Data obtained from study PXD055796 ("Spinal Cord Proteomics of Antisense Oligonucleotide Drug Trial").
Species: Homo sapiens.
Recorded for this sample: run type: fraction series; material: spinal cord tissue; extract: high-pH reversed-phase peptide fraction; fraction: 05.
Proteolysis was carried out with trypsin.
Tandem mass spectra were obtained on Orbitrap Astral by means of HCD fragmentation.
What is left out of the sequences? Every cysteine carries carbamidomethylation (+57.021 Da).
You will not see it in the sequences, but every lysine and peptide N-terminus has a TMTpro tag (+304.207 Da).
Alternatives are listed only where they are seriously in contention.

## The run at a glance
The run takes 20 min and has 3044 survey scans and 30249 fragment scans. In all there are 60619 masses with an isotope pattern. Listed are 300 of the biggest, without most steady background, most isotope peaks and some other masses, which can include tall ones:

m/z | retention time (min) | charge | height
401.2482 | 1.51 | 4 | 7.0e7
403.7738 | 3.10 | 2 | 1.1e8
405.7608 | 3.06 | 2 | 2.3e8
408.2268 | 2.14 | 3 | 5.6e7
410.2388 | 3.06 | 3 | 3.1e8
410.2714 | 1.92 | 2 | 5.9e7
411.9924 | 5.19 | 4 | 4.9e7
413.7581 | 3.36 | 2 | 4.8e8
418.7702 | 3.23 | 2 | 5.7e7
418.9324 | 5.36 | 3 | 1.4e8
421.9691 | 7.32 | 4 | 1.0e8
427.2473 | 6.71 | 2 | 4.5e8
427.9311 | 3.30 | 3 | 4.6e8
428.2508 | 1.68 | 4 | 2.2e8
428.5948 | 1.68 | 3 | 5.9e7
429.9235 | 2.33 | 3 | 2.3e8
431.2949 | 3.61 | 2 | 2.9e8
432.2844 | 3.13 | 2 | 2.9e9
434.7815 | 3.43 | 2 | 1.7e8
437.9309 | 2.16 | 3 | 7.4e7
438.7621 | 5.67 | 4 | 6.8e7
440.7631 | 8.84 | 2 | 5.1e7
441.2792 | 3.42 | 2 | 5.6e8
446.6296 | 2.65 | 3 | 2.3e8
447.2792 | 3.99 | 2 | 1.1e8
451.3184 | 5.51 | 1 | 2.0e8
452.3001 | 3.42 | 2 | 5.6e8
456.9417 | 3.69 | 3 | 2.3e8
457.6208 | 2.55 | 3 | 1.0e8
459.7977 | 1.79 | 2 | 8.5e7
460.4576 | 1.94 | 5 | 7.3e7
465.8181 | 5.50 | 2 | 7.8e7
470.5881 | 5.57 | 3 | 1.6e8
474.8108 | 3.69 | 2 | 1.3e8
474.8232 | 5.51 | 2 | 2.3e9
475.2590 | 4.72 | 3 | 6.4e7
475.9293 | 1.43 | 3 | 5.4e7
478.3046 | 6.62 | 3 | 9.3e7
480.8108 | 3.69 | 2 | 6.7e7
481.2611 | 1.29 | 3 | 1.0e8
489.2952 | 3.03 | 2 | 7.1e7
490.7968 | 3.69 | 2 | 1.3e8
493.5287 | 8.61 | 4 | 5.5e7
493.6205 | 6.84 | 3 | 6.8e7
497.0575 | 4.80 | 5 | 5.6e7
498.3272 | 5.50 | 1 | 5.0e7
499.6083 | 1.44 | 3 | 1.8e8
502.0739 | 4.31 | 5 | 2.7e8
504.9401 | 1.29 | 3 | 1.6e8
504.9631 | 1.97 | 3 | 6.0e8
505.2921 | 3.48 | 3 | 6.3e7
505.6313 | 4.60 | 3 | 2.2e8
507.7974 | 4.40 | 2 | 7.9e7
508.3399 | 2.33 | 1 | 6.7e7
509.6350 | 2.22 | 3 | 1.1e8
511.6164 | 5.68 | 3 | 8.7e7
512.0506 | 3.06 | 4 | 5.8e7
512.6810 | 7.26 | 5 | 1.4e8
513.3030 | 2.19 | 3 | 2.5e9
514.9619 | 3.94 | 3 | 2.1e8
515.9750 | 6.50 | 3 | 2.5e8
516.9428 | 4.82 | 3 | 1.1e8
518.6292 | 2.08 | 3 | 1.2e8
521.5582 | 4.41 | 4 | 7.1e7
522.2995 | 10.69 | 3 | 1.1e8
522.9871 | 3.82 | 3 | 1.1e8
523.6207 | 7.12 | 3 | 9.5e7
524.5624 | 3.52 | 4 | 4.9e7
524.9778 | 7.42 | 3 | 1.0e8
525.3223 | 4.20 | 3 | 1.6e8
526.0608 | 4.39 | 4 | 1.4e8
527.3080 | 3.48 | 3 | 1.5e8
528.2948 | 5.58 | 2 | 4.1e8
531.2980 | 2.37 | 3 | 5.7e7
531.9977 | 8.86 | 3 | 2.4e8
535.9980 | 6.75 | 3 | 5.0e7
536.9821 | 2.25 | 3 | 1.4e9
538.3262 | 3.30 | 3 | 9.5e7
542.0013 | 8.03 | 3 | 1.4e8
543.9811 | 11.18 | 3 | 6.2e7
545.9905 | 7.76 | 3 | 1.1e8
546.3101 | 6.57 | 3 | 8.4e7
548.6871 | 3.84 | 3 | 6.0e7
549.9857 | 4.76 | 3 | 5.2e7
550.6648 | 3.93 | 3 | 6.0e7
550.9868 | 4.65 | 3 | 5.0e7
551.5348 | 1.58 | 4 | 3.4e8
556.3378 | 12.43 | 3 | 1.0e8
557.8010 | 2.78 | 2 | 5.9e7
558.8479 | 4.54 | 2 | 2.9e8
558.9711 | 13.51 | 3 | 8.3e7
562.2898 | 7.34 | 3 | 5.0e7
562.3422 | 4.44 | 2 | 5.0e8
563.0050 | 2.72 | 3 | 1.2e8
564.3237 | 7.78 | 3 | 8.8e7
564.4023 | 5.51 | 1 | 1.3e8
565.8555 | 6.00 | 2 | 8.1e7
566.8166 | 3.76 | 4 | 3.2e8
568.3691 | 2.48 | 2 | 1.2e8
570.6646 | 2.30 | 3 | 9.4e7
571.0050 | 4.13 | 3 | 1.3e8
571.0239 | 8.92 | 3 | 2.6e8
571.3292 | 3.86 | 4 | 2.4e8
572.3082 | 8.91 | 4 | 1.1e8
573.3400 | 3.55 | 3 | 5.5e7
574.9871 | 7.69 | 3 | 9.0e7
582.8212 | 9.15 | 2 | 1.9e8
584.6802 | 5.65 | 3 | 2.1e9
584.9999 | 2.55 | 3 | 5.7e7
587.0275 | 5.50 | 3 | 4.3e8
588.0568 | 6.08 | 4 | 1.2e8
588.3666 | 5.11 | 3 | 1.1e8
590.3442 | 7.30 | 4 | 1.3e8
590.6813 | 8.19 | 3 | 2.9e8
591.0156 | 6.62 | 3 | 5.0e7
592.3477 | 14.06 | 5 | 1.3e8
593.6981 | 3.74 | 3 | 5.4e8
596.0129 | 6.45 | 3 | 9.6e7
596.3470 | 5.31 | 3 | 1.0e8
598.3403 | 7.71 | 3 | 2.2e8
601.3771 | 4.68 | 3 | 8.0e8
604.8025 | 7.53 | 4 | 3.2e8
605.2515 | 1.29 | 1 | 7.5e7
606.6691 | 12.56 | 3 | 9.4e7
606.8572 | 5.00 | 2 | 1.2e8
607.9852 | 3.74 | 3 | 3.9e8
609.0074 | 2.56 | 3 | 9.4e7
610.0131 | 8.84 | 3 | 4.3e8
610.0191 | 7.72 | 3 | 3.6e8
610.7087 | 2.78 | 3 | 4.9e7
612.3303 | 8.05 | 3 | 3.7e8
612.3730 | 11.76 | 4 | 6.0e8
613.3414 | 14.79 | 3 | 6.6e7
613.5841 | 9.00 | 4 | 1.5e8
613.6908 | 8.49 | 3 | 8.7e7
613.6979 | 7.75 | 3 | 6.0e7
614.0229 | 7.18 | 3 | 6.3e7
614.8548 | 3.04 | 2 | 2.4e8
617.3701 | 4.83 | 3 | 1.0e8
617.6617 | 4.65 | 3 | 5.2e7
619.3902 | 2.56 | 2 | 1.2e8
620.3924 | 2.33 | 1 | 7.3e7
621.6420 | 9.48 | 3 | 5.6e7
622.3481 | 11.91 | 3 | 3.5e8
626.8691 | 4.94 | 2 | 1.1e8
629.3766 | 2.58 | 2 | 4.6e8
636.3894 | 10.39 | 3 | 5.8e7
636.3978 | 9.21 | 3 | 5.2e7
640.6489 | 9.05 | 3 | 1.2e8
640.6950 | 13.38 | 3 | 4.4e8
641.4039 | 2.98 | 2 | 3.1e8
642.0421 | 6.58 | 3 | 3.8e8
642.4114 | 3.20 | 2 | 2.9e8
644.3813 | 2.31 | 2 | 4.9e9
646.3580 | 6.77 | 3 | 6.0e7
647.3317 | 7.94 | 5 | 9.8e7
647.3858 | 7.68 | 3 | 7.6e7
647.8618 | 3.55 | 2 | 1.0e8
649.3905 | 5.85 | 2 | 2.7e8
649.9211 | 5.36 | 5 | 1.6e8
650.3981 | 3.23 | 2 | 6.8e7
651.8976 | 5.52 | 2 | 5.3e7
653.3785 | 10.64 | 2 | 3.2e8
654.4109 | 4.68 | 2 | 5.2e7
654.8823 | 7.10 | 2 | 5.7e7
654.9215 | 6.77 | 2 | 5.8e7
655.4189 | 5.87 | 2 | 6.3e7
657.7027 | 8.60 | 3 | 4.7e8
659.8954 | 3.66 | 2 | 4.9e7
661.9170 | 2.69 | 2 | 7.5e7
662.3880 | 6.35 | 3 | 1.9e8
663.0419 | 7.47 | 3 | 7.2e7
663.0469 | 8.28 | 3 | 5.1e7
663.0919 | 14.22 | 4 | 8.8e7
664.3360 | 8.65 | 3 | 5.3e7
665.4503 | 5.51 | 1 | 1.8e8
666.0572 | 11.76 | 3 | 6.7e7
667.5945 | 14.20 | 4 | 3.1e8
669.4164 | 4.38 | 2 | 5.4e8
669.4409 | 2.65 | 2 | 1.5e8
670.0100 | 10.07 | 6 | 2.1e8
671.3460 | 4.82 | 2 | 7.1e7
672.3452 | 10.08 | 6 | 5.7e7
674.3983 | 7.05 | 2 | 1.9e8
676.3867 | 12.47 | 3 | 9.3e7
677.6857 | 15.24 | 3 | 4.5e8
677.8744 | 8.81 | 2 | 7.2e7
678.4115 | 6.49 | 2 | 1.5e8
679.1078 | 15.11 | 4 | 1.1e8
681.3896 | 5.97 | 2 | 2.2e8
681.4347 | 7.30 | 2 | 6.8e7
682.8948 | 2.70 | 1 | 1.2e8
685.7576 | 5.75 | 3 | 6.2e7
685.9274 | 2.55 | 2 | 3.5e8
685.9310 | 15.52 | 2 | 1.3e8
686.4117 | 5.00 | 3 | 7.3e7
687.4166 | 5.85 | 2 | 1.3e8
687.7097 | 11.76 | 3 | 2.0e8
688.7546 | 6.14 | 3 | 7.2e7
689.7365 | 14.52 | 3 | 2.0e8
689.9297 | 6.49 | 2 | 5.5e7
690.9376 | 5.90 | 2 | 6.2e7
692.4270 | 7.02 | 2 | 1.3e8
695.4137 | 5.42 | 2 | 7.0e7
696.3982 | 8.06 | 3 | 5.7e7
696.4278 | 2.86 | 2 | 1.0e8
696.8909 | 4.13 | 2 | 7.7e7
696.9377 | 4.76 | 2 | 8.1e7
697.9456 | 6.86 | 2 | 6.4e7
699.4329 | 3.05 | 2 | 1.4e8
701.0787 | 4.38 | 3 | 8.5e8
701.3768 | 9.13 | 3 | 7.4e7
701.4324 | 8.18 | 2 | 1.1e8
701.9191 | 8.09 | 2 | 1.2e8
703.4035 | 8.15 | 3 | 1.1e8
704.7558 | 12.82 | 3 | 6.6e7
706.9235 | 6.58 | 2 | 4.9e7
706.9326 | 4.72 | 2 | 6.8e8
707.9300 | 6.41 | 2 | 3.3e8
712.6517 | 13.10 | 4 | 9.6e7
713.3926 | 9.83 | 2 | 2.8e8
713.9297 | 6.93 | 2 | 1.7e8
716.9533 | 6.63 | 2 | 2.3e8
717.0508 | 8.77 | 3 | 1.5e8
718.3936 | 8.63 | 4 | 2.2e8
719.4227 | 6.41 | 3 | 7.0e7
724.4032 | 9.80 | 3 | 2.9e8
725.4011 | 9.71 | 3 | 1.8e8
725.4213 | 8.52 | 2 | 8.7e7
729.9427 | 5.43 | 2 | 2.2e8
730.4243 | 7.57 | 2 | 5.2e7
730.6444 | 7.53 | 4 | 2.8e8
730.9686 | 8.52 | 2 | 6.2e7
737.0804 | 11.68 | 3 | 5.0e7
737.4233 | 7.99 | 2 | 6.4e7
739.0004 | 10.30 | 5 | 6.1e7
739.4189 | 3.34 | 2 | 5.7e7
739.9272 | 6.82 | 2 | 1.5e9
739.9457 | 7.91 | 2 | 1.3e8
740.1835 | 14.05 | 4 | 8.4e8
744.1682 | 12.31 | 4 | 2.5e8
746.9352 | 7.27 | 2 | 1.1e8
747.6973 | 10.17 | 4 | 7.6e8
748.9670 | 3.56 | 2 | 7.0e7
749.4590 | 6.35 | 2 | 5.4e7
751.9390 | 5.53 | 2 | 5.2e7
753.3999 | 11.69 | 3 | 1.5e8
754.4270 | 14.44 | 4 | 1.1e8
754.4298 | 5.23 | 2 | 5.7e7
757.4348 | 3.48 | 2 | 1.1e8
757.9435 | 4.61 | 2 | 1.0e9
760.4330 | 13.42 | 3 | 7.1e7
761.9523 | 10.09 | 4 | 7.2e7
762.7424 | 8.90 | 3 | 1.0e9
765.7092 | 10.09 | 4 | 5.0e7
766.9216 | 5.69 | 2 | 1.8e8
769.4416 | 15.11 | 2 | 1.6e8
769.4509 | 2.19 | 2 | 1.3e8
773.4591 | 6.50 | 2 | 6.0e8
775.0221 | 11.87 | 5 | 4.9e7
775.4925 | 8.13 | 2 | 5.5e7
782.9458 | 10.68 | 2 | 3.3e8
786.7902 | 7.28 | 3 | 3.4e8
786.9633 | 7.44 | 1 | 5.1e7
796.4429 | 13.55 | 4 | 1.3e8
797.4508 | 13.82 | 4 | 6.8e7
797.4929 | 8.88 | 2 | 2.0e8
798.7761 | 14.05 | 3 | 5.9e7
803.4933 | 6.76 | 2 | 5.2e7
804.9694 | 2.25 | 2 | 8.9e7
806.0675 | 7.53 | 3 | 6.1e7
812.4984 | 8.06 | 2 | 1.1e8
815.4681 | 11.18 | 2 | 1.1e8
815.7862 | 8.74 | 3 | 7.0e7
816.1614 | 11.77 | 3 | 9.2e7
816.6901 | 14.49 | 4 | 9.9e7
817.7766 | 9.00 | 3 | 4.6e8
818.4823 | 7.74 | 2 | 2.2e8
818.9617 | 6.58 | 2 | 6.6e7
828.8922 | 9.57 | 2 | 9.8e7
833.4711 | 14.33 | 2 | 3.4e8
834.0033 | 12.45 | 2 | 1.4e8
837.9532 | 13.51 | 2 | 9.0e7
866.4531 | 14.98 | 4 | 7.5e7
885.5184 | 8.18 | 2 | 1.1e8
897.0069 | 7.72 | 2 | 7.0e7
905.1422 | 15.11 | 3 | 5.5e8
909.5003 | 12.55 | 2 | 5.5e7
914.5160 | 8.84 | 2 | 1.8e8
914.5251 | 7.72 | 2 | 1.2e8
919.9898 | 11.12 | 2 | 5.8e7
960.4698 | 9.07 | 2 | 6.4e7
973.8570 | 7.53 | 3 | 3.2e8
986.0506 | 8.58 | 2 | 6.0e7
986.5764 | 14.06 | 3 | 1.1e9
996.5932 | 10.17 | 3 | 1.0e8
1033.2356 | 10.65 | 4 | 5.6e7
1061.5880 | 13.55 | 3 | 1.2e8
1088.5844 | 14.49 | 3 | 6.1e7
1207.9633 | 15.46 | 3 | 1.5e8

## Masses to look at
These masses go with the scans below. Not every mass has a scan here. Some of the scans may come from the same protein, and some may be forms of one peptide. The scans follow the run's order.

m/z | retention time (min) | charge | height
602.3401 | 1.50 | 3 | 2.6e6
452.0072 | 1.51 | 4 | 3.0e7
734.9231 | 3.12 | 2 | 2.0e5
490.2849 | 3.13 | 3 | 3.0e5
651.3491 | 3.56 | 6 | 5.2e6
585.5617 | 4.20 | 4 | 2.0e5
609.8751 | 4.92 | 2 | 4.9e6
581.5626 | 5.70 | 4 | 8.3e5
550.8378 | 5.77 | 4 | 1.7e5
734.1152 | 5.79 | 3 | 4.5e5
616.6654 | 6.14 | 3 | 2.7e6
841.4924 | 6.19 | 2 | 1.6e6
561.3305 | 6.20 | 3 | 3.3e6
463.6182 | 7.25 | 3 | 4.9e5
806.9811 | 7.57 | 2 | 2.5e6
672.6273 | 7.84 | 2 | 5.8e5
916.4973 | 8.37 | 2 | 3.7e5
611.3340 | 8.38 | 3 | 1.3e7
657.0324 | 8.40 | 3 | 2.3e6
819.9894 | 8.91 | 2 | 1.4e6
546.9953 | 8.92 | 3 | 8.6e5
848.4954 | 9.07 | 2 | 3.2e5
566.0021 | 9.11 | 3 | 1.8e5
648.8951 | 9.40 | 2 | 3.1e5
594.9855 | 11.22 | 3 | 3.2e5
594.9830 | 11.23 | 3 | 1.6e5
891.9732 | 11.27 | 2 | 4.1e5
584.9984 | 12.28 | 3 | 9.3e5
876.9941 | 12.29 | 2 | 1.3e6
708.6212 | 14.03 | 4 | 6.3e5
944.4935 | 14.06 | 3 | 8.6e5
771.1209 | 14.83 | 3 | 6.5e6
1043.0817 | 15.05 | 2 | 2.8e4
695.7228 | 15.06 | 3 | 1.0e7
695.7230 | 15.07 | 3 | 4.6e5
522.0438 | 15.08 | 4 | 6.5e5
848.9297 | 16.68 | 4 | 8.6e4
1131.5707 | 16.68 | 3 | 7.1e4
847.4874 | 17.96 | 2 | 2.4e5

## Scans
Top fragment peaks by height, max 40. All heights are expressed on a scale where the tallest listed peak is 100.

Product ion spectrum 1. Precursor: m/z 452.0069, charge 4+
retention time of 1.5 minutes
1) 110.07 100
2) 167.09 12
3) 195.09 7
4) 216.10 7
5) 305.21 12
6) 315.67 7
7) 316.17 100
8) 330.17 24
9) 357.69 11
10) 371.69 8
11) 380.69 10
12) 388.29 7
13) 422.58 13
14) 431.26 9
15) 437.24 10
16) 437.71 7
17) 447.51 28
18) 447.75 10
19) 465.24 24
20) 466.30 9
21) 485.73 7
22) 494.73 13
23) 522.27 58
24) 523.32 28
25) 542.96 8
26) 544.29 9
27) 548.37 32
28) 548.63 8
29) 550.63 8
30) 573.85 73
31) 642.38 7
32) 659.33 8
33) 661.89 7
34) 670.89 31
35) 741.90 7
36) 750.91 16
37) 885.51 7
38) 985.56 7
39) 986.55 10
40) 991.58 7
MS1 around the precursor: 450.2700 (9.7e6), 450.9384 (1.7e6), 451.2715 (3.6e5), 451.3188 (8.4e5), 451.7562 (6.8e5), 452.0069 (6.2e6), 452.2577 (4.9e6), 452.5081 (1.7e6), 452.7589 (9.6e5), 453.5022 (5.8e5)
Assignment: CGHTNNLRPK
Confidence: very high, 99%
From: Ubiquitin-ribosomal protein eL40 fusion protein (UBA52, P62987)
Peak identities: immonium H = 110.07 | internal GH-CO = 167.09 | internal GH = 195.09 | internal TN = 216.10 | intact tag = 305.21 | b3++ = 330.17 | b4-H2O++ = 371.69 | b4++ = 380.69 | b5++ = 437.71 | prec-H2O++++ = 447.51 | prec-NH3++++ = 447.75 | b1 = 465.24 | y5++ = 466.30 | b6-H2O++ = 485.73 | b6++ = 494.73 | b2 = 522.27 | y6++ = 523.32 | y2 = 548.37 | y7++ = 573.85 | y8++ = 642.38 | b3 = 659.33 | y9-H2O++ = 661.89 | y9++ = 670.89

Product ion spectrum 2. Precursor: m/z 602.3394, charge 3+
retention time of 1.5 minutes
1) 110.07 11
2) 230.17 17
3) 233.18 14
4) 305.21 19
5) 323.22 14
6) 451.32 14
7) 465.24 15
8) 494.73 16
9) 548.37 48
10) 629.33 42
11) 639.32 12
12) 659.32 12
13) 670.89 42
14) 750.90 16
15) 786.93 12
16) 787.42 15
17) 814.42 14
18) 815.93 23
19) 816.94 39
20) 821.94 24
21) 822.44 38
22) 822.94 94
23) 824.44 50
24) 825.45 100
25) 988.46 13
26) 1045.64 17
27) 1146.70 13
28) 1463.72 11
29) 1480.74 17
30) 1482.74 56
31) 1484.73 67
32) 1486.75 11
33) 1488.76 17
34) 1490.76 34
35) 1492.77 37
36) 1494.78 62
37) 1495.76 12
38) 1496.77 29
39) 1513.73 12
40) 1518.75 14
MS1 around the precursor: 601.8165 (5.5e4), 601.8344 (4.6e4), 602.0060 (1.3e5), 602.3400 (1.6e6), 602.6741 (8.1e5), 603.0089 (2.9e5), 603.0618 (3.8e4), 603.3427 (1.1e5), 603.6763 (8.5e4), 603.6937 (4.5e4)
The same neutral mass as scan 1, in a different charge state and at about the same time. The peaks in common include that scan's b1, b3, b6++, y2 and y9++.
Assignment: CGHTNNLRPK
Confidence: very high, 99%
From: Ubiquitin-ribosomal protein eL40 fusion protein (UBA52, P62987)
Peak identities: immonium H = 110.07 | intact tag = 305.21 | y1 = 451.32 | b1 = 465.24 | b6++ = 494.73 | y2 = 548.37 | b8++ = 629.33 | b3 = 659.32 | y9++ = 670.89 | b6 = 988.46 | y6 = 1045.64 | y7 = 1146.70

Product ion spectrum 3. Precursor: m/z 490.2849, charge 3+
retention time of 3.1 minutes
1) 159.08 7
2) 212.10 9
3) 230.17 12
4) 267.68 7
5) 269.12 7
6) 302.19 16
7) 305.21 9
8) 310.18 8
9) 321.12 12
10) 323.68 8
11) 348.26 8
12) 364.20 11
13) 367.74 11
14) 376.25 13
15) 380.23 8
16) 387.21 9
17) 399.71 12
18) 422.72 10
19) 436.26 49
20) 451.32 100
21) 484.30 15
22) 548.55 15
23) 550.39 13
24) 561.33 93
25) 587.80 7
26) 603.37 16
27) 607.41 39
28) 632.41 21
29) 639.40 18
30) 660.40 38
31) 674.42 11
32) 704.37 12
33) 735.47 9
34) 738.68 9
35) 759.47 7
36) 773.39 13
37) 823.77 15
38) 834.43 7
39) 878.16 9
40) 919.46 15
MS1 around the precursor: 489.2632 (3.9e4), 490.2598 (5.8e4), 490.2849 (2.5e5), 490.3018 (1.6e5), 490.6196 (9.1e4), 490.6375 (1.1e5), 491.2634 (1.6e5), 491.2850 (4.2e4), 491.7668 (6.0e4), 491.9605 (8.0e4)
Assignment: MPNGSAGVK
Confidence: very high, 99%
From: Heat shock 70 kDa protein 4L (HSPA4L, O95757)
Peak identities: internal PNG = 269.12 | intact tag = 305.21 | b1 = 436.26 | y1 = 451.32 | y2 = 550.39 | y3 = 607.41 | b4 = 704.37 | b5-H2O = 773.39 | b7 = 919.46

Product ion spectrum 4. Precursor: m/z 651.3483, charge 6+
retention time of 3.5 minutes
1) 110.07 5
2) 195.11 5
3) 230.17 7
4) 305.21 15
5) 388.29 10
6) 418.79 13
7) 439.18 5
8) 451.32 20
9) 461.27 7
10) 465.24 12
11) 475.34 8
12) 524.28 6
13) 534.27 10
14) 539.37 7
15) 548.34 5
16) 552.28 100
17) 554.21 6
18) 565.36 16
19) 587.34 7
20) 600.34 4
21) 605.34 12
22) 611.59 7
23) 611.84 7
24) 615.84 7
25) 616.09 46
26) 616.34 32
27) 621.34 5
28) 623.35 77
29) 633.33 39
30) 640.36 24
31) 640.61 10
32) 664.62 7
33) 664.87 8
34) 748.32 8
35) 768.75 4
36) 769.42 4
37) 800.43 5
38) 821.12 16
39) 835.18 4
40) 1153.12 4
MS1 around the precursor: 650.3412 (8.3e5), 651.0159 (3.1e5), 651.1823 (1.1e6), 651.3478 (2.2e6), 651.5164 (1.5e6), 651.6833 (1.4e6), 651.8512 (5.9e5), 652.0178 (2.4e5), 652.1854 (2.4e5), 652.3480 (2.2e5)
Assignment: KVIQWCTHHKDDPPPPEDDENK selected as M+1
Confidence: high, 90%
From: S-phase kinase-associated protein 1 (SKP1, P63208)
Peak identities: immonium H = 110.07 | intact tag = 305.21 | b2++ = 418.79 | y1 = 451.32 | b3++ = 475.34 | b4++ = 539.37 | y2-NH3 = 548.34 | y2 = 565.36 | b9+++ = 600.34 | b12+++ = 821.12

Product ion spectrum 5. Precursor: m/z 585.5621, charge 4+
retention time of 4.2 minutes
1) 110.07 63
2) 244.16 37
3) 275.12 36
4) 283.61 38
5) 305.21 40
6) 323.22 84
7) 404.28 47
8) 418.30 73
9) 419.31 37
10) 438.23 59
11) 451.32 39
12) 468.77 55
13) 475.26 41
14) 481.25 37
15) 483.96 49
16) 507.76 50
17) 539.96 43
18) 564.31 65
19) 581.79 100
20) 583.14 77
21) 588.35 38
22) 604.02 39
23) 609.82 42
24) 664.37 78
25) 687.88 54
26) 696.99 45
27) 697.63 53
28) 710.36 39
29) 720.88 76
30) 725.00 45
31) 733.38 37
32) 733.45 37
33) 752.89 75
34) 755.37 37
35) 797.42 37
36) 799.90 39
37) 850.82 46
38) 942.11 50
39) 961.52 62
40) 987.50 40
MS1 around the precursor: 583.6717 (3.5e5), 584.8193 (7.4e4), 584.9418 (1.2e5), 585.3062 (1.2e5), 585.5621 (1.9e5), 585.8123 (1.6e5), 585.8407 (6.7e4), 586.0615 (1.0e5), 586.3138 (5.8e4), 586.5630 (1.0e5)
Assignment: ICGSLTLQHHM(+15.99)LEPVQR
Confidence: high, 90%
From: FYVE, RhoGEF and PH domain-containing protein 4 (FGD4, Q96M96)
Peak identities: immonium H = 110.07 | intact tag = 305.21 | b1 = 418.30 | y13+++ = 539.96 | y9++ = 581.79 | y12-CH4SO++ = 720.88 | y12++ = 752.89 | b11++ = 799.90 | y8-CH4SO = 961.52

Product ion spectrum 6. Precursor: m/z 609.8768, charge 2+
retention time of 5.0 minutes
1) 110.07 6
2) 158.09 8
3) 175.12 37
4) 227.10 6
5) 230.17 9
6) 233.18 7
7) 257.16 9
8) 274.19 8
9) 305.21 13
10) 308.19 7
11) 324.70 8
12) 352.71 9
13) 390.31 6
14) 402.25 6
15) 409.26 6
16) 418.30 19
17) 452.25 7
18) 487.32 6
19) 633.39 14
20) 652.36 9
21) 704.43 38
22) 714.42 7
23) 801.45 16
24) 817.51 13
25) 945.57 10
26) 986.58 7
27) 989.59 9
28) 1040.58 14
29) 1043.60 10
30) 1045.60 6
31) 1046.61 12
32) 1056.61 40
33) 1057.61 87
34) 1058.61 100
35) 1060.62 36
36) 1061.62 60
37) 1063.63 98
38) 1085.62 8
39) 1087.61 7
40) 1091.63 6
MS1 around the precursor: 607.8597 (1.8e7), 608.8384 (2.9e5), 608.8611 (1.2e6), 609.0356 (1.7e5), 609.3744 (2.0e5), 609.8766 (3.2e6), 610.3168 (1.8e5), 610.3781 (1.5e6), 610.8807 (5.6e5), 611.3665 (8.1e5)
Assignment: LSQALQVR
Confidence: very high, 99%
From: Rab GTPase-binding effector protein 2 (RABEP2, Q9H5N1)
Peak identities: y1-NH3 = 158.09 | y1 = 175.12 | y2-NH3 = 257.16 | y2 = 274.19 | intact tag = 305.21 | a1 = 390.31 | y3 = 402.25 | b1 = 418.30 | b2-H2O = 487.32 | b3 = 633.39 | b4 = 704.43 | y6 = 714.42 | y7 = 801.45 | b5 = 817.51 | b6 = 945.57

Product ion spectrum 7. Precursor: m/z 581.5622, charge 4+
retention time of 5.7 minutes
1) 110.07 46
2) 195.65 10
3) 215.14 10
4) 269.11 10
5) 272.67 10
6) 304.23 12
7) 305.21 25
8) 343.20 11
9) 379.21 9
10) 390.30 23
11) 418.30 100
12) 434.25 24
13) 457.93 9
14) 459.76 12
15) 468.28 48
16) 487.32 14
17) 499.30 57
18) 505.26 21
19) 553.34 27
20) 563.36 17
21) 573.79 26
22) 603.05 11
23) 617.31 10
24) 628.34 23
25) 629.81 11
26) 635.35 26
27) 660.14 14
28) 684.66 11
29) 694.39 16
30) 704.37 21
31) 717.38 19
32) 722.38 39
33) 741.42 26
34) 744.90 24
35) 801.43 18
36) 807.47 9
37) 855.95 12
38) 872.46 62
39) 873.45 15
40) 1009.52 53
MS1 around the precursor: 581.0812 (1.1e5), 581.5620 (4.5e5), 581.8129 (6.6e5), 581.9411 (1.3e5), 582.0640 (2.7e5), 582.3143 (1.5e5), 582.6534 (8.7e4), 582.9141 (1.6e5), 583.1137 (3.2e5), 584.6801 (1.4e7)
Relative to scan 5, the neutral mass is about 16.00 Da lighter. Shared peaks include that scan's b1. Moved by the same mass, divided by the ion's charge: that scan's y9++ to 573.79, y12++ to 744.90.
Assignment: ICGSLTLQHHMLEPVQR
Confidence: very high, 99%
From: FYVE, RhoGEF and PH domain-containing protein 4 (FGD4, Q96M96)
Peak identities: immonium H = 110.07 | internal LT = 215.14 | internal HM = 269.11 | intact tag = 305.21 | internal TLQ = 343.20 | internal LQH = 379.21 | a1 = 390.30 | b1 = 418.30 | y4 = 499.30 | y8++ = 505.26 | y9++ = 573.79 | y5 = 628.34 | b3 = 635.35 | a4 = 694.39 | b4-H2O = 704.37 | b10-H2O++ = 717.38 | b4 = 722.38 | y6 = 741.42 | y12++ = 744.90 | y13++ = 801.43 | y7 = 872.46 | y15++ = 873.45 | y8 = 1009.52

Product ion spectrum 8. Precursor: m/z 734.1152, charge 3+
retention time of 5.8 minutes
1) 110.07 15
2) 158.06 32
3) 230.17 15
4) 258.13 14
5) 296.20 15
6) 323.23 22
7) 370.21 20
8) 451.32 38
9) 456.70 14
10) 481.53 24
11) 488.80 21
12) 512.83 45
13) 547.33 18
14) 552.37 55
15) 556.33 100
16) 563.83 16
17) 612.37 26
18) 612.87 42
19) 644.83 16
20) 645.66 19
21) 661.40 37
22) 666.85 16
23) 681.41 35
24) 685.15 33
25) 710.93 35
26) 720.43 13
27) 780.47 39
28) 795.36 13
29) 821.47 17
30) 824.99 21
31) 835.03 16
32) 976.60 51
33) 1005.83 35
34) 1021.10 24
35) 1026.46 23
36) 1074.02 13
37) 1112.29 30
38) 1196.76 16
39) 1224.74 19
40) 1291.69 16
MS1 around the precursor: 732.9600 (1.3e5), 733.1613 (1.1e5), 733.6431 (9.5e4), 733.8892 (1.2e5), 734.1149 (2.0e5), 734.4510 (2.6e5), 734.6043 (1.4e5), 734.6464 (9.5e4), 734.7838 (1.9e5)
Assignment: KATDSLPVVETK
Confidence: very high, 99%
From: Gap junction gamma-3 protein (GJC3, Q8NFK1)
Peak identities: internal PVV = 296.20 | y1 = 451.32 | y6++ = 488.80 | b5-H2O++ = 547.33 | y2 = 552.37 | b5++ = 556.33 | b6++ = 612.87 | b7++ = 661.40 | y3 = 681.41 | b8++ = 710.93 | y4 = 780.47 | b10++ = 824.99 | y6 = 976.60 | b6 = 1224.74

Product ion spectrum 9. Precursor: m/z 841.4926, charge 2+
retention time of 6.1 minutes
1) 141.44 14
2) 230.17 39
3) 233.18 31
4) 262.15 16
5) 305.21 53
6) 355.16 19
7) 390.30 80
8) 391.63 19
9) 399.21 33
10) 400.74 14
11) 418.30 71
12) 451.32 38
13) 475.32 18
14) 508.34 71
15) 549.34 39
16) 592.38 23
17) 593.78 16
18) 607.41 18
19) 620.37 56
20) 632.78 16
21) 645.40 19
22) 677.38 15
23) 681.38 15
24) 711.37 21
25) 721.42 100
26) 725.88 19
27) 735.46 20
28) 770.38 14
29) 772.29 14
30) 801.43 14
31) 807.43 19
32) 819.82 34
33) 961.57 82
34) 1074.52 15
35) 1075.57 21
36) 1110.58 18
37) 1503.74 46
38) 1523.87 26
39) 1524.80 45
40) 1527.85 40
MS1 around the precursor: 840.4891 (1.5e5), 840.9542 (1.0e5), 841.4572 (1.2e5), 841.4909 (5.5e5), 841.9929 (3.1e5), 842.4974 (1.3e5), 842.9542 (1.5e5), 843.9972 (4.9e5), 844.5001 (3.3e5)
Assignment: IMATPEQVGK
Confidence: very high, 99%
From: X-ray repair cross-complementing protein 6 (XRCC6, P12956)
Peak identities: intact tag = 305.21 | internal PEQ = 355.16 | a1 = 390.30 | b1 = 418.30 | y1 = 451.32 | y2 = 508.34 | b2 = 549.34 | a3 = 592.38 | y3 = 607.41 | b3 = 620.37 | b4 = 721.42 | y4 = 735.46 | y6 = 961.57 | b7 = 1075.57

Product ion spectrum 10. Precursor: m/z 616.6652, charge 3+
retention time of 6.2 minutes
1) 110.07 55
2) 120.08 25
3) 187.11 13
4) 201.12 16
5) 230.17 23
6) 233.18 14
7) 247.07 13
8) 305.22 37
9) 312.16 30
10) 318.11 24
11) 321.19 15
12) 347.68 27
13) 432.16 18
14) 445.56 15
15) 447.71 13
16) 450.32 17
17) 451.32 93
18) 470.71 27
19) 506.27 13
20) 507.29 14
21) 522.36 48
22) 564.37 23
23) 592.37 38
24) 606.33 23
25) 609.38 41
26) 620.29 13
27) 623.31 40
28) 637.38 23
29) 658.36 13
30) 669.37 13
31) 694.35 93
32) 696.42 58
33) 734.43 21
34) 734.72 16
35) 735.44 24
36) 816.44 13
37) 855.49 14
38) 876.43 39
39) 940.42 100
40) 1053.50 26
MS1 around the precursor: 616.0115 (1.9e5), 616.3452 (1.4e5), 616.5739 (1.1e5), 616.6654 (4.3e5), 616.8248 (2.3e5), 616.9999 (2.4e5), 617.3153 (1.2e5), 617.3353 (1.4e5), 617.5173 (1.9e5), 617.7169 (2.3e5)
Assignment: GM(+15.99)GGAMDLVSSAK
Confidence: very high, 99%
From: Succinyl-CoA:3-ketoacid coenzyme A transferase 1, mitochondrial (OXCT1, P55809)
Peak identities: internal VS = 187.11 | internal MD = 247.07 | intact tag = 305.22 | internal AMD = 318.11 | y1 = 451.32 | y2 = 522.36 | y3-NH3 = 592.37 | y3 = 609.38 | b4 = 623.31 | b5 = 694.35 | y4 = 696.42 | b7 = 940.42 | b8 = 1053.50

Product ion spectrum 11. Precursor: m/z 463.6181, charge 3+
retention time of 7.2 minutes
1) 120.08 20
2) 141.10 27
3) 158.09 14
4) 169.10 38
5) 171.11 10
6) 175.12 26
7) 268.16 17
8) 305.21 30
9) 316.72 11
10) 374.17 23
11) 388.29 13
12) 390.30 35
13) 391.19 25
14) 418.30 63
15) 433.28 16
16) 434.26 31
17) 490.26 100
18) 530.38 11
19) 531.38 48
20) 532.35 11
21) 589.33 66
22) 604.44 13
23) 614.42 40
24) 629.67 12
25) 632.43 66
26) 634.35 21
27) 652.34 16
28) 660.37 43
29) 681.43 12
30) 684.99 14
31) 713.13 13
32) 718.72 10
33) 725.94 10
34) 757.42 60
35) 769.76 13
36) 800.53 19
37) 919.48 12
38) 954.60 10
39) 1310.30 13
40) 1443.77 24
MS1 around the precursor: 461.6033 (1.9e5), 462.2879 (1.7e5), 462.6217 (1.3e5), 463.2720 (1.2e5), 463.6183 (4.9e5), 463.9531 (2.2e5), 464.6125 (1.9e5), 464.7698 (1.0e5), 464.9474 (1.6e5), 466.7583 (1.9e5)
Assignment: LITPAVVSER
Confidence: very high, 99%
From: Small ribosomal subunit protein eS25 (RPS25, P62851)
Peak identities: internal PA-CO = 141.10 | y1-NH3 = 158.09 | internal PA = 169.10 | internal AV = 171.11 | y1 = 175.12 | internal PAV = 268.16 | intact tag = 305.21 | y3-NH3 = 374.17 | a1 = 390.30 | y3 = 391.19 | b1 = 418.30 | y4 = 490.26 | b2 = 531.38 | y5 = 589.33 | b3-H2O = 614.42 | b3 = 632.43 | y6 = 660.37 | y7 = 757.42

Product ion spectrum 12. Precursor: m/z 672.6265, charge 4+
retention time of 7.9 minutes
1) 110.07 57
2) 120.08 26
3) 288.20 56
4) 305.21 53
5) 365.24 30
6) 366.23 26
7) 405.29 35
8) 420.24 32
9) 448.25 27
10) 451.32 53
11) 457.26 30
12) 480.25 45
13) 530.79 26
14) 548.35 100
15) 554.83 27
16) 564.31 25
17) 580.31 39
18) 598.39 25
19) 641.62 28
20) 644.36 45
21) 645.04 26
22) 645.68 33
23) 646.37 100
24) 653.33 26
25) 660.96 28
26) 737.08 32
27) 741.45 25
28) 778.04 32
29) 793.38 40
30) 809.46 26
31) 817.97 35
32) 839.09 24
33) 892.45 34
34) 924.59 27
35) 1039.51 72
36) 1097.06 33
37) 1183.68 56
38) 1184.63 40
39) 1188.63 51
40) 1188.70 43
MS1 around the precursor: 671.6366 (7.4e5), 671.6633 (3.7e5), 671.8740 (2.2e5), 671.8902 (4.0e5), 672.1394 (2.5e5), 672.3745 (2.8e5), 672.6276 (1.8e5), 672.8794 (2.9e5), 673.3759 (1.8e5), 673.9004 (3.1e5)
Assignment: no reliable match

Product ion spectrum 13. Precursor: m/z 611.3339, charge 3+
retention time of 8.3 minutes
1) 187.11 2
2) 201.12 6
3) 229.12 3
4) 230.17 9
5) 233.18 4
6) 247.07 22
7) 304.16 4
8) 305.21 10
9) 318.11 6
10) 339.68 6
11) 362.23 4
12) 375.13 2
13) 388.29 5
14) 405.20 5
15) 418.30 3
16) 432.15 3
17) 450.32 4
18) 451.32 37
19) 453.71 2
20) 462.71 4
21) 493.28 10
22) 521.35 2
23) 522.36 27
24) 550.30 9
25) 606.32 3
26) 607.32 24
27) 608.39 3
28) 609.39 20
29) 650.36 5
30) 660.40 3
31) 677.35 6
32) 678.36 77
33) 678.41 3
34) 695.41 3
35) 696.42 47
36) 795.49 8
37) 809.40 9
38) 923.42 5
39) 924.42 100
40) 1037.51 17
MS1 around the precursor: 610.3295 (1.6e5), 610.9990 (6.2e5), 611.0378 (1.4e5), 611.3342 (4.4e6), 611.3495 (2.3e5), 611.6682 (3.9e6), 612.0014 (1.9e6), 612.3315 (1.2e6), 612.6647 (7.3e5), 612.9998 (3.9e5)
Compared with scan 10, this peptide measures about 15.99 Da lighter. Recurring here: scan 10's y1, y2, y3 and y4. Shifted by that mass: scan 10's b4 to 607.32, b5 to 678.36, b7 to 924.42, b8 to 1037.51.
Assignment: GMGGAMDLVSSAK
Confidence: very high, 99%
From: Succinyl-CoA:3-ketoacid coenzyme A transferase 1, mitochondrial (OXCT1, P55809)
Peak identities: internal VS = 187.11 | internal DL-CO = 201.12 | internal DL = 229.12 | internal MD = 247.07 | intact tag = 305.21 | internal AMD = 318.11 | b1 = 362.23 | internal GAMD = 375.13 | y1 = 451.32 | b2 = 493.28 | y2 = 522.36 | b3 = 550.30 | b4 = 607.32 | y3 = 609.39 | a5 = 650.36 | b5 = 678.36 | y4-H2O = 678.41 | y4 = 696.42 | y5 = 795.49 | b6 = 809.40 | b7 = 924.42 | b8 = 1037.51

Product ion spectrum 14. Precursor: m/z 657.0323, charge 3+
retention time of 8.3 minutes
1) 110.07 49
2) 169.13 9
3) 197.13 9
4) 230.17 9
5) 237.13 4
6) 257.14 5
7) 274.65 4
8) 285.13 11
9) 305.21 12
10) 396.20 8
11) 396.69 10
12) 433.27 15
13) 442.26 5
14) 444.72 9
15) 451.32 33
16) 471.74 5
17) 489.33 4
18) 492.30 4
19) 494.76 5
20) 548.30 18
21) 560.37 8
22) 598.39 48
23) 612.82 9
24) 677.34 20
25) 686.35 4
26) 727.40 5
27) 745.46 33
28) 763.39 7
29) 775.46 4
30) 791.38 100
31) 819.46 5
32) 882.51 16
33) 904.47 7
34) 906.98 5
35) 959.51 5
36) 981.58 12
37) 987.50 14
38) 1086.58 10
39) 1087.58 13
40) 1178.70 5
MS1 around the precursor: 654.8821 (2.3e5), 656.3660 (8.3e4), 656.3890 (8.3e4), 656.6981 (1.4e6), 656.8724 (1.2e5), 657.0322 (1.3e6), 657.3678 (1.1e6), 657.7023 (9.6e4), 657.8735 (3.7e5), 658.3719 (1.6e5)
Assignment: DGAENDLTWVLK
Confidence: low, 50%
Also possible: another sequence or form [low, 50%]
From: Protein broad-minded (TBC1D32, Q96NH3), if the peptide is right
Peak identities: intact tag = 305.21 | y1 = 451.32 | b3 = 548.30 | b4 = 677.34 | a5 = 763.39 | b5 = 791.38 | y7 = 1178.70

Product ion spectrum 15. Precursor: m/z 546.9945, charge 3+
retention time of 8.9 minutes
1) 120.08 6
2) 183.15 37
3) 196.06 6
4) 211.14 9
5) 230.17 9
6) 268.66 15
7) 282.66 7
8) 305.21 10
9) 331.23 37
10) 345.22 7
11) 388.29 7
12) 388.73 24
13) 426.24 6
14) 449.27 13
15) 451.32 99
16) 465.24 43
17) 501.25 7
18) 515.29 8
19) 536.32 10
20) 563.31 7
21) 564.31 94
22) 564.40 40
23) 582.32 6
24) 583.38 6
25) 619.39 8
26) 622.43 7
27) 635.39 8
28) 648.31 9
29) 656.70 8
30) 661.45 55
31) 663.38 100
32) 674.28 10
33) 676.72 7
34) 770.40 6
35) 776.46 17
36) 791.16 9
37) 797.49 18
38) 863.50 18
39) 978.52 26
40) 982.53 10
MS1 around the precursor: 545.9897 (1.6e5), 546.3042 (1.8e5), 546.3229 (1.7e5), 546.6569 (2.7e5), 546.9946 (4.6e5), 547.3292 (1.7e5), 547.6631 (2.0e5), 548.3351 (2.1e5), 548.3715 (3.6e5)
Assignment: CVVLSDPLK
Confidence: very high, 99%
From: Trafficking protein particle complex subunit 10 (TRAPPC10, P48553)
Peak identities: internal PL-CO = 183.15 | internal PL = 211.14 | intact tag = 305.21 | y3++ = 331.23 | y1 = 451.32 | b1 = 465.24 | a2 = 536.32 | b2 = 564.31 | y2 = 564.40 | y3 = 661.45 | b3 = 663.38 | b4 = 776.46 | b6 = 978.52

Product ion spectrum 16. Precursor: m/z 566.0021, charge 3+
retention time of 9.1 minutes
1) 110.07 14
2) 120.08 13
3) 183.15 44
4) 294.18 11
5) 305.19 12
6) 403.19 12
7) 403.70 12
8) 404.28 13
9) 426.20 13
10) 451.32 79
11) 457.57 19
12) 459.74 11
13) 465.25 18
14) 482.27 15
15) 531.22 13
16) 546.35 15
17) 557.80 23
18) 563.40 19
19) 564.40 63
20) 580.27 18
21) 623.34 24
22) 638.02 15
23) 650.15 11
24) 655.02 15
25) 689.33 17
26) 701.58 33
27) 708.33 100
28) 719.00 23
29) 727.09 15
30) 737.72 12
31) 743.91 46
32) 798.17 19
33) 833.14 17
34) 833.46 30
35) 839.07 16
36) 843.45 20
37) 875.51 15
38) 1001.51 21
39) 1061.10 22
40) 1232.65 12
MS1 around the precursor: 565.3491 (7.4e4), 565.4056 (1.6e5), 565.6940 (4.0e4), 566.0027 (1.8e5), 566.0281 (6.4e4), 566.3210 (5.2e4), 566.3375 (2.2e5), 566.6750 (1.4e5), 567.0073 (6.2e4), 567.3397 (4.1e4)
Assignment: CDQPLTLLK
Confidence: very high, 99%
From: Protein-L-histidine N-pros-methyltransferase (METTL9, Q9H1A3)
Peak identities: y1 = 451.32 | y2 = 564.40 | b2 = 580.27 | b3 = 708.33 | b6-H2O = 1001.51

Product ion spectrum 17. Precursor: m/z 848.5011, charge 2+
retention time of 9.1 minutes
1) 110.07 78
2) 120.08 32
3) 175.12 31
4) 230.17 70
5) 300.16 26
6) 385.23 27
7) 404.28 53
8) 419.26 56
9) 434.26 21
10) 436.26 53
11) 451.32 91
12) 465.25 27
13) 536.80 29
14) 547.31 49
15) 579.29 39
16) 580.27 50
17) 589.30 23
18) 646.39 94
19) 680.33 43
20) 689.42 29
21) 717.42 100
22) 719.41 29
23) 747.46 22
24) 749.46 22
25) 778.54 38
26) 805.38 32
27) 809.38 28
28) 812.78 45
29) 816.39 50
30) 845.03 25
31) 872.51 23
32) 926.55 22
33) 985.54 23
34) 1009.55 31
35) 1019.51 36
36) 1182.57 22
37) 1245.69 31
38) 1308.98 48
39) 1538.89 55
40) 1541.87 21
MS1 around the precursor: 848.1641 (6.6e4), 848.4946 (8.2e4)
Assignment: CDQPLTLLK
Confidence: very high, 99%
From: Protein-L-histidine N-pros-methyltransferase (METTL9, Q9H1A3)
Peak identities: y1 = 451.32 | b1 = 465.25 | b2 = 580.27 | a3 = 680.33 | y4 = 778.54 | b4 = 805.38 | b6 = 1019.51 | b8 = 1245.69

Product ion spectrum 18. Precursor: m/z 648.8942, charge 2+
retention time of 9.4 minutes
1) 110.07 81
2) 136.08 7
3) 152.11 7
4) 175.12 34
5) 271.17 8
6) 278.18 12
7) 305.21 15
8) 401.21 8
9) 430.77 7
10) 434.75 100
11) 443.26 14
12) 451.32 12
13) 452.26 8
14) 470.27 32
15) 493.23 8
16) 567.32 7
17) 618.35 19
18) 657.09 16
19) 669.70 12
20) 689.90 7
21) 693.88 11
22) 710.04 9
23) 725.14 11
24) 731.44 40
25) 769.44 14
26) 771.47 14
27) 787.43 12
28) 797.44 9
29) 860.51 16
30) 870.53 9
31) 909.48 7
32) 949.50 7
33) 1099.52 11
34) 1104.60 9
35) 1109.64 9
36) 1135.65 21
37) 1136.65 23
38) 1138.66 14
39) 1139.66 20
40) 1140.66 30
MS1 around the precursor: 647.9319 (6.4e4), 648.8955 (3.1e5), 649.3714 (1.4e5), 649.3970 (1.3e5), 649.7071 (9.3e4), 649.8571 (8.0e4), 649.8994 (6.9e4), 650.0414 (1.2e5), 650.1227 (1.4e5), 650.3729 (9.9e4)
Assignment: LSEYIVLR
Confidence: high, 90%
From: Neuron navigator 2 (NAV2, Q8IVL1)
Peak identities: immonium Y = 136.08 | y1 = 175.12 | y2-NH3 = 271.17 | intact tag = 305.21 | a4 = 769.44 | b4 = 797.44

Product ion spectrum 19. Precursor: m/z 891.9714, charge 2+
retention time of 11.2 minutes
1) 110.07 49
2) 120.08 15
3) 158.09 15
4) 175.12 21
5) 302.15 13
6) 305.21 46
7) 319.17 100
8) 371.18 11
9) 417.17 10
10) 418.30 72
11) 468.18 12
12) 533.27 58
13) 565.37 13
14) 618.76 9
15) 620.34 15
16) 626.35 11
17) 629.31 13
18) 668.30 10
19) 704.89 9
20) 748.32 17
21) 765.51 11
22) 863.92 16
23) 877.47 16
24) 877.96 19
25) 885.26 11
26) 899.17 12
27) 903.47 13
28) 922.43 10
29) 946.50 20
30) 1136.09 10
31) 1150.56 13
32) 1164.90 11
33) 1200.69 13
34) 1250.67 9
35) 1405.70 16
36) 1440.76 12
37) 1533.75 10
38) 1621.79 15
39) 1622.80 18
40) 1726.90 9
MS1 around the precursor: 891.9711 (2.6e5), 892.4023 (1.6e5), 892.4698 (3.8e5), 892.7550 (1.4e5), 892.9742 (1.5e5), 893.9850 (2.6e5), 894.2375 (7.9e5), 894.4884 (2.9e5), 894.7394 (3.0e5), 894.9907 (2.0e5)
Assignment: LFLSCPIDVDGSR
Confidence: high, 90%
From: Neuron navigator 2 (NAV2, Q8IVL1)
Peak identities: immonium F = 120.08 | y1-NH3 = 158.09 | y1 = 175.12 | y3-NH3 = 302.15 | intact tag = 305.21 | y3 = 319.17 | internal CPI = 371.18 | y4-NH3 = 417.17 | b1 = 418.30 | y5 = 533.27 | b2 = 565.37 | b8 = 1250.67

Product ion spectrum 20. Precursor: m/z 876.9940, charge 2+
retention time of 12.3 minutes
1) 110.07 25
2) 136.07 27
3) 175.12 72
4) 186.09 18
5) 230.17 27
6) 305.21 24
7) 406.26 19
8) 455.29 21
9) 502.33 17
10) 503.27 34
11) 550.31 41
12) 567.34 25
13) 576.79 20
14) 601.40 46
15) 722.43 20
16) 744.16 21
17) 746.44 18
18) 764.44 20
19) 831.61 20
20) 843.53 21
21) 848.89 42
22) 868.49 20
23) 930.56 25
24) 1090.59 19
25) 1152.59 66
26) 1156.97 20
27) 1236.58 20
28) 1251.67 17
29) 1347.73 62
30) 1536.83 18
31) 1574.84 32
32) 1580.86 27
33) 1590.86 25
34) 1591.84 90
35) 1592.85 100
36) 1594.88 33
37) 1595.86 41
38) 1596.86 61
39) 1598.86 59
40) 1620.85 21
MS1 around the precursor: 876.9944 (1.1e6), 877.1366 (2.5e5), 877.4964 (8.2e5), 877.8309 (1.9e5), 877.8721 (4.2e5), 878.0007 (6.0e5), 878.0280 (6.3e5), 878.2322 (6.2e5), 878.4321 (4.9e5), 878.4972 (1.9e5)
Assignment: TGSLCSLEVLITR
Confidence: very high, 99%
From: Trafficking protein particle complex subunit 10 (TRAPPC10, P48553)
Peak identities: y1 = 175.12 | intact tag = 305.21 | b1 = 406.26 | y4 = 502.33 | b3 = 550.31 | y5 = 601.40 | y7 = 843.53 | y8 = 930.56 | y9 = 1090.59 | b8 = 1152.59 | b9 = 1251.67 | y12 = 1347.73

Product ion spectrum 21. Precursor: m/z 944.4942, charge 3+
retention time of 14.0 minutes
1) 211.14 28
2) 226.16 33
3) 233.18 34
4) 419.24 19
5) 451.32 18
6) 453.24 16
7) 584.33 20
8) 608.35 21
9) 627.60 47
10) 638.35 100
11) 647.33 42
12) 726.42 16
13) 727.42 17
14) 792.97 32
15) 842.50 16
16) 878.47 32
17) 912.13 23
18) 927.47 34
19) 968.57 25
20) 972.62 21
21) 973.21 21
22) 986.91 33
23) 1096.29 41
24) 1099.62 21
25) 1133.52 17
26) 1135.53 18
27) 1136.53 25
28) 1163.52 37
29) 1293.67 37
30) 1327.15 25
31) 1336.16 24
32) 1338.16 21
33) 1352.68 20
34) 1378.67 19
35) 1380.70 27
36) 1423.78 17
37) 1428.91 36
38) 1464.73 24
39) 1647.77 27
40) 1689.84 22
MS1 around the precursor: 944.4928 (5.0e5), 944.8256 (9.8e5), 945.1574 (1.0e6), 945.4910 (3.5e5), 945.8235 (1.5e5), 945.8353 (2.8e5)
Assignment: FADTRPWDPLNDMIQFEK
Confidence: high, 90%
From: Oxysterol-binding protein-related protein 8 (OSBPL8, Q9BZF1)
Peak identities: y1++ = 226.16 | y4-H2O++ = 419.24 | y1 = 451.32 | b3 = 638.35 | b8++ = 647.33 | y3 = 727.42 | b5-NH3 = 878.47 | y5 = 968.57 | y6 = 1099.62 | b8 = 1293.67 | y9-H2O = 1423.78

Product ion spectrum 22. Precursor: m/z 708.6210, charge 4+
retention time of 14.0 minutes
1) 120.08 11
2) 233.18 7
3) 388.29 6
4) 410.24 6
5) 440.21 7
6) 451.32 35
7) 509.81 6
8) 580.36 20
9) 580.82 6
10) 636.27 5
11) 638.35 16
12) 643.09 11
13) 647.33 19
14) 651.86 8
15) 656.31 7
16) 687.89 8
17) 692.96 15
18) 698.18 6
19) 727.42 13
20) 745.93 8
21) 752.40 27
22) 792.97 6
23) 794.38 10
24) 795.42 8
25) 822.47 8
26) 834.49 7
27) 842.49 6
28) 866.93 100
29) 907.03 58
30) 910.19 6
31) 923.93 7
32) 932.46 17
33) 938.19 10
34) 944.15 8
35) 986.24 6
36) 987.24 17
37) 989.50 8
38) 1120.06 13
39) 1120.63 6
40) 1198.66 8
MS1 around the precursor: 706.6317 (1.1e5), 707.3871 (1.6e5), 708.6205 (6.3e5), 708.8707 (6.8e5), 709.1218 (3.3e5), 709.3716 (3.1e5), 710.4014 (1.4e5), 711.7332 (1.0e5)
Same neutral mass as scan 21, at another charge and at about the same time. The peaks in common include that scan's b3, b8++, y1 and y3.
Assignment: FADTRPWDPLNDMIQFEK
Confidence: high, 90%
From: Oxysterol-binding protein-related protein 8 (OSBPL8, Q9BZF1)
Peak identities: immonium F = 120.08 | internal DPLN = 440.21 | y1 = 451.32 | y2 = 580.36 | b7-H2O++ = 580.82 | b3 = 638.35 | b8++ = 647.33 | y3 = 727.42 | b10++ = 752.40 | b12++ = 866.93 | b13-NH3++ = 923.93 | b13++ = 932.46

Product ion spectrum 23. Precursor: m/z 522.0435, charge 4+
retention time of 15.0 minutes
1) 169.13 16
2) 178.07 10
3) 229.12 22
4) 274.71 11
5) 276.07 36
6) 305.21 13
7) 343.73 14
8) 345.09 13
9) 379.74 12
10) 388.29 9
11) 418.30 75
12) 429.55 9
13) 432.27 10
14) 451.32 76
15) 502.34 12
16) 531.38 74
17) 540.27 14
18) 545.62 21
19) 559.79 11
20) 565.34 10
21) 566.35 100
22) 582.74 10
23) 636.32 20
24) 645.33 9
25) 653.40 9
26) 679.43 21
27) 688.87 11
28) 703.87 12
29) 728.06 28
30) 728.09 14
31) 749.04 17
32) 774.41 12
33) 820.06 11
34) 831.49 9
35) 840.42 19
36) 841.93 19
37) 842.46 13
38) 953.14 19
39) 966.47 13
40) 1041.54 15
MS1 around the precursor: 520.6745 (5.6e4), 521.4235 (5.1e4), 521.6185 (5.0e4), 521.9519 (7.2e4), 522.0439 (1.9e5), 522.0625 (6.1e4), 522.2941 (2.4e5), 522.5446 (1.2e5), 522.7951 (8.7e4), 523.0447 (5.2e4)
Assignment: LICCDILDVLDK
Confidence: very high, 99%
From: 14-3-3 protein epsilon (YWHAE, P62258)
Peak identities: internal DI = 229.12 | internal CD = 276.07 | intact tag = 305.21 | b1 = 418.30 | y1 = 451.32 | b2 = 531.38 | y2 = 566.35 | y3 = 679.43 | y9-H2O++ = 688.87 | b5 = 966.47

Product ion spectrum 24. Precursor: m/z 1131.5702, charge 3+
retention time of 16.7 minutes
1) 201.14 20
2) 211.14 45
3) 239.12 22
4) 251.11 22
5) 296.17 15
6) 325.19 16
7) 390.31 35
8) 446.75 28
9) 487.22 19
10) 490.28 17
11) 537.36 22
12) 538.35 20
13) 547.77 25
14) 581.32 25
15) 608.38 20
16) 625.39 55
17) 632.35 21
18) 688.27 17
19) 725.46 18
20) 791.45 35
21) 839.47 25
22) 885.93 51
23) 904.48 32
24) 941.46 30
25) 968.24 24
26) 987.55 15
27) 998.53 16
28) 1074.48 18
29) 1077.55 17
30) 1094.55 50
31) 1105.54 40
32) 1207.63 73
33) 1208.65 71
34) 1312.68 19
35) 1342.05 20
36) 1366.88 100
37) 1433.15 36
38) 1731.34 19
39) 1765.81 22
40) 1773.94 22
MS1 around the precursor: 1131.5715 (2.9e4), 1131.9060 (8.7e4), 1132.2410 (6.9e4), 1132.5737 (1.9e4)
Assignment: LMSANASDLPLNIECFMNDLDVSSK
Confidence: high, 90%
From: Heat shock 70 kDa protein 4L (HSPA4L, O95757)
Peak identities: internal PLN = 325.19 | a1 = 390.31 | y2 = 538.35 | a3 = 608.38 | y3 = 625.39 | y5 = 839.47 | b8 = 1094.55 | b9 = 1207.63 | y9 = 1312.68 | b14 = 1773.94

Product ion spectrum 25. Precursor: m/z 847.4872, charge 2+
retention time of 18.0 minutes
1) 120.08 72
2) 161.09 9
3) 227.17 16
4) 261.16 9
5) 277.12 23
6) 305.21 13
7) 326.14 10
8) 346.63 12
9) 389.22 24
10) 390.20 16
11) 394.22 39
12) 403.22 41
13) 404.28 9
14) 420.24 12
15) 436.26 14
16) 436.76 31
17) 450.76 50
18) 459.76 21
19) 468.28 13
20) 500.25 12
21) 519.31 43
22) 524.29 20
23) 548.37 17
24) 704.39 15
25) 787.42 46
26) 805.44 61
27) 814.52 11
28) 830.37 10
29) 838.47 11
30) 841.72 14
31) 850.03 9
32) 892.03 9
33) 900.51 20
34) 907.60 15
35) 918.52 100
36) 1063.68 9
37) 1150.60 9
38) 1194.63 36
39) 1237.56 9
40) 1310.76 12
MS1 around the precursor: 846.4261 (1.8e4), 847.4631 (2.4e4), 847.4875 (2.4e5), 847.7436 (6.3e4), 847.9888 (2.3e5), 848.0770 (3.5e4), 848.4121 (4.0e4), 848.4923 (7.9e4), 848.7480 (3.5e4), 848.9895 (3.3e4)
Assignment: VDQGTLFELILAA
Confidence: very high, 99%
From: S-phase kinase-associated protein 1 (SKP1, P63208)
Peak identities: immonium F = 120.08 | y2 = 161.09 | internal LI = 227.17 | internal LF = 261.16 | internal FE = 277.12 | intact tag = 305.21 | internal LFE = 390.20 | b1 = 404.28 | b2 = 519.31 | b4 = 704.39 | b5-H2O = 787.42 | prec-H2O++ = 838.47 | b6-H2O = 900.51 | b6 = 918.52 | b8 = 1194.63

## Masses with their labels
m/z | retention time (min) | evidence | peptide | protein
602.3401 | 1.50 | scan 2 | CGHTNNLRPK | UBA52
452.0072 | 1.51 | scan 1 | CGHTNNLRPK | UBA52
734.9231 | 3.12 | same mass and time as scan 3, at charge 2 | MPNGSAGVK | HSPA4L
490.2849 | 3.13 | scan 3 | MPNGSAGVK | HSPA4L
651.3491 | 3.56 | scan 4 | KVIQWCTHHKDDPPPPEDDENK selected as M+1 | SKP1
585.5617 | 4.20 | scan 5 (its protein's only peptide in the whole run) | ICGSLTLQHHM(+15.99)LEPVQR | FGD4 (rests on one peptide)
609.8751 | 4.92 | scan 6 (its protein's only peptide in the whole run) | LSQALQVR | RABEP2 (rests on one peptide)
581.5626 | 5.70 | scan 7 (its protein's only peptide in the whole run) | ICGSLTLQHHMLEPVQR | FGD4 (rests on one peptide)
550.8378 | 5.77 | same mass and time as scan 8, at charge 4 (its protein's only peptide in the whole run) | KATDSLPVVETK | GJC3 (rests on one peptide)
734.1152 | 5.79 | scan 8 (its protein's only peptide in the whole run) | KATDSLPVVETK | GJC3 (rests on one peptide)
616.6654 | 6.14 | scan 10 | GM(+15.99)GGAMDLVSSAK | OXCT1
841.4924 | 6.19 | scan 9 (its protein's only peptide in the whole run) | IMATPEQVGK | XRCC6 (rests on one peptide)
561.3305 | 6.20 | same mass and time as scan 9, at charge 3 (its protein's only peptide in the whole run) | IMATPEQVGK | XRCC6 (rests on one peptide)
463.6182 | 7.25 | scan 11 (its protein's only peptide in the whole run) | LITPAVVSER | RPS25 (rests on one peptide)
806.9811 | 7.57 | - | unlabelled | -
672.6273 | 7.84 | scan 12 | unlabelled | -
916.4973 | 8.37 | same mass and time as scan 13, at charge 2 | GMGGAMDLVSSAK | OXCT1
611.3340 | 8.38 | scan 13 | GMGGAMDLVSSAK | OXCT1
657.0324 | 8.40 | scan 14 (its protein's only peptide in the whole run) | DGAENDLTWVLK (only a guess) | TBC1D32, if the peptide is right (rests on one peptide)
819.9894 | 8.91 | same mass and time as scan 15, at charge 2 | CVVLSDPLK | TRAPPC10
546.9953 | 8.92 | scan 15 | CVVLSDPLK | TRAPPC10
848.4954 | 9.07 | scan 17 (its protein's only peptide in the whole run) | CDQPLTLLK | METTL9 (rests on one peptide)
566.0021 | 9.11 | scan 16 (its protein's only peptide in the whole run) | CDQPLTLLK | METTL9 (rests on one peptide)
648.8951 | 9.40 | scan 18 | LSEYIVLR | NAV2
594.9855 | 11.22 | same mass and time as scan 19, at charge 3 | LFLSCPIDVDGSR | NAV2
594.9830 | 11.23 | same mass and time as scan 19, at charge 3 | LFLSCPIDVDGSR | NAV2
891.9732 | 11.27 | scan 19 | LFLSCPIDVDGSR | NAV2
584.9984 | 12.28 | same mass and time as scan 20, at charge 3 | TGSLCSLEVLITR | TRAPPC10
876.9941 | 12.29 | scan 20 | TGSLCSLEVLITR | TRAPPC10
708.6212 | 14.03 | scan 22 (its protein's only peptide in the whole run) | FADTRPWDPLNDMIQFEK | OSBPL8 (rests on one peptide)
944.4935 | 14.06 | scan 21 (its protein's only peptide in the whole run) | FADTRPWDPLNDMIQFEK | OSBPL8 (rests on one peptide)
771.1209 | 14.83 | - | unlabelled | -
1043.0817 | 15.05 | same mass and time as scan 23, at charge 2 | LICCDILDVLDK | YWHAE
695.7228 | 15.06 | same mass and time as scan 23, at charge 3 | LICCDILDVLDK | YWHAE
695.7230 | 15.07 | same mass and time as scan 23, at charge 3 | LICCDILDVLDK | YWHAE
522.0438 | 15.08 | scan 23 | LICCDILDVLDK | YWHAE
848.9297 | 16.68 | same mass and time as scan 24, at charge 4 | LMSANASDLPLNIECFMNDLDVSSK | HSPA4L
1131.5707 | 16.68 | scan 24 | LMSANASDLPLNIECFMNDLDVSSK | HSPA4L
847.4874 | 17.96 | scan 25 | VDQGTLFELILAA | SKP1

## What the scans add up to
- Scans 3 and 24: 2 peptides of Heat shock 70 kDa protein 4L (HSPA4L, O95757). These scans cover residues 94-102 and 276-300 of its 839 residues.
- Scans 4 and 25: 2 peptides of S-phase kinase-associated protein 1 (SKP1, P63208). These scans cover residues 57-78 and 95-107 of its 163 residues.
- Scans 15 and 20: 2 peptides of Trafficking protein particle complex subunit 10 (TRAPPC10, P48553). These scans cover residues 162-170 and 1076-1088 of its 1259 residues.
- Scans 18 and 19: 2 peptides of Neuron navigator 2 (NAV2, Q8IVL1). These scans cover residues 2170-2177 and 2343-2355 of its 2488 residues.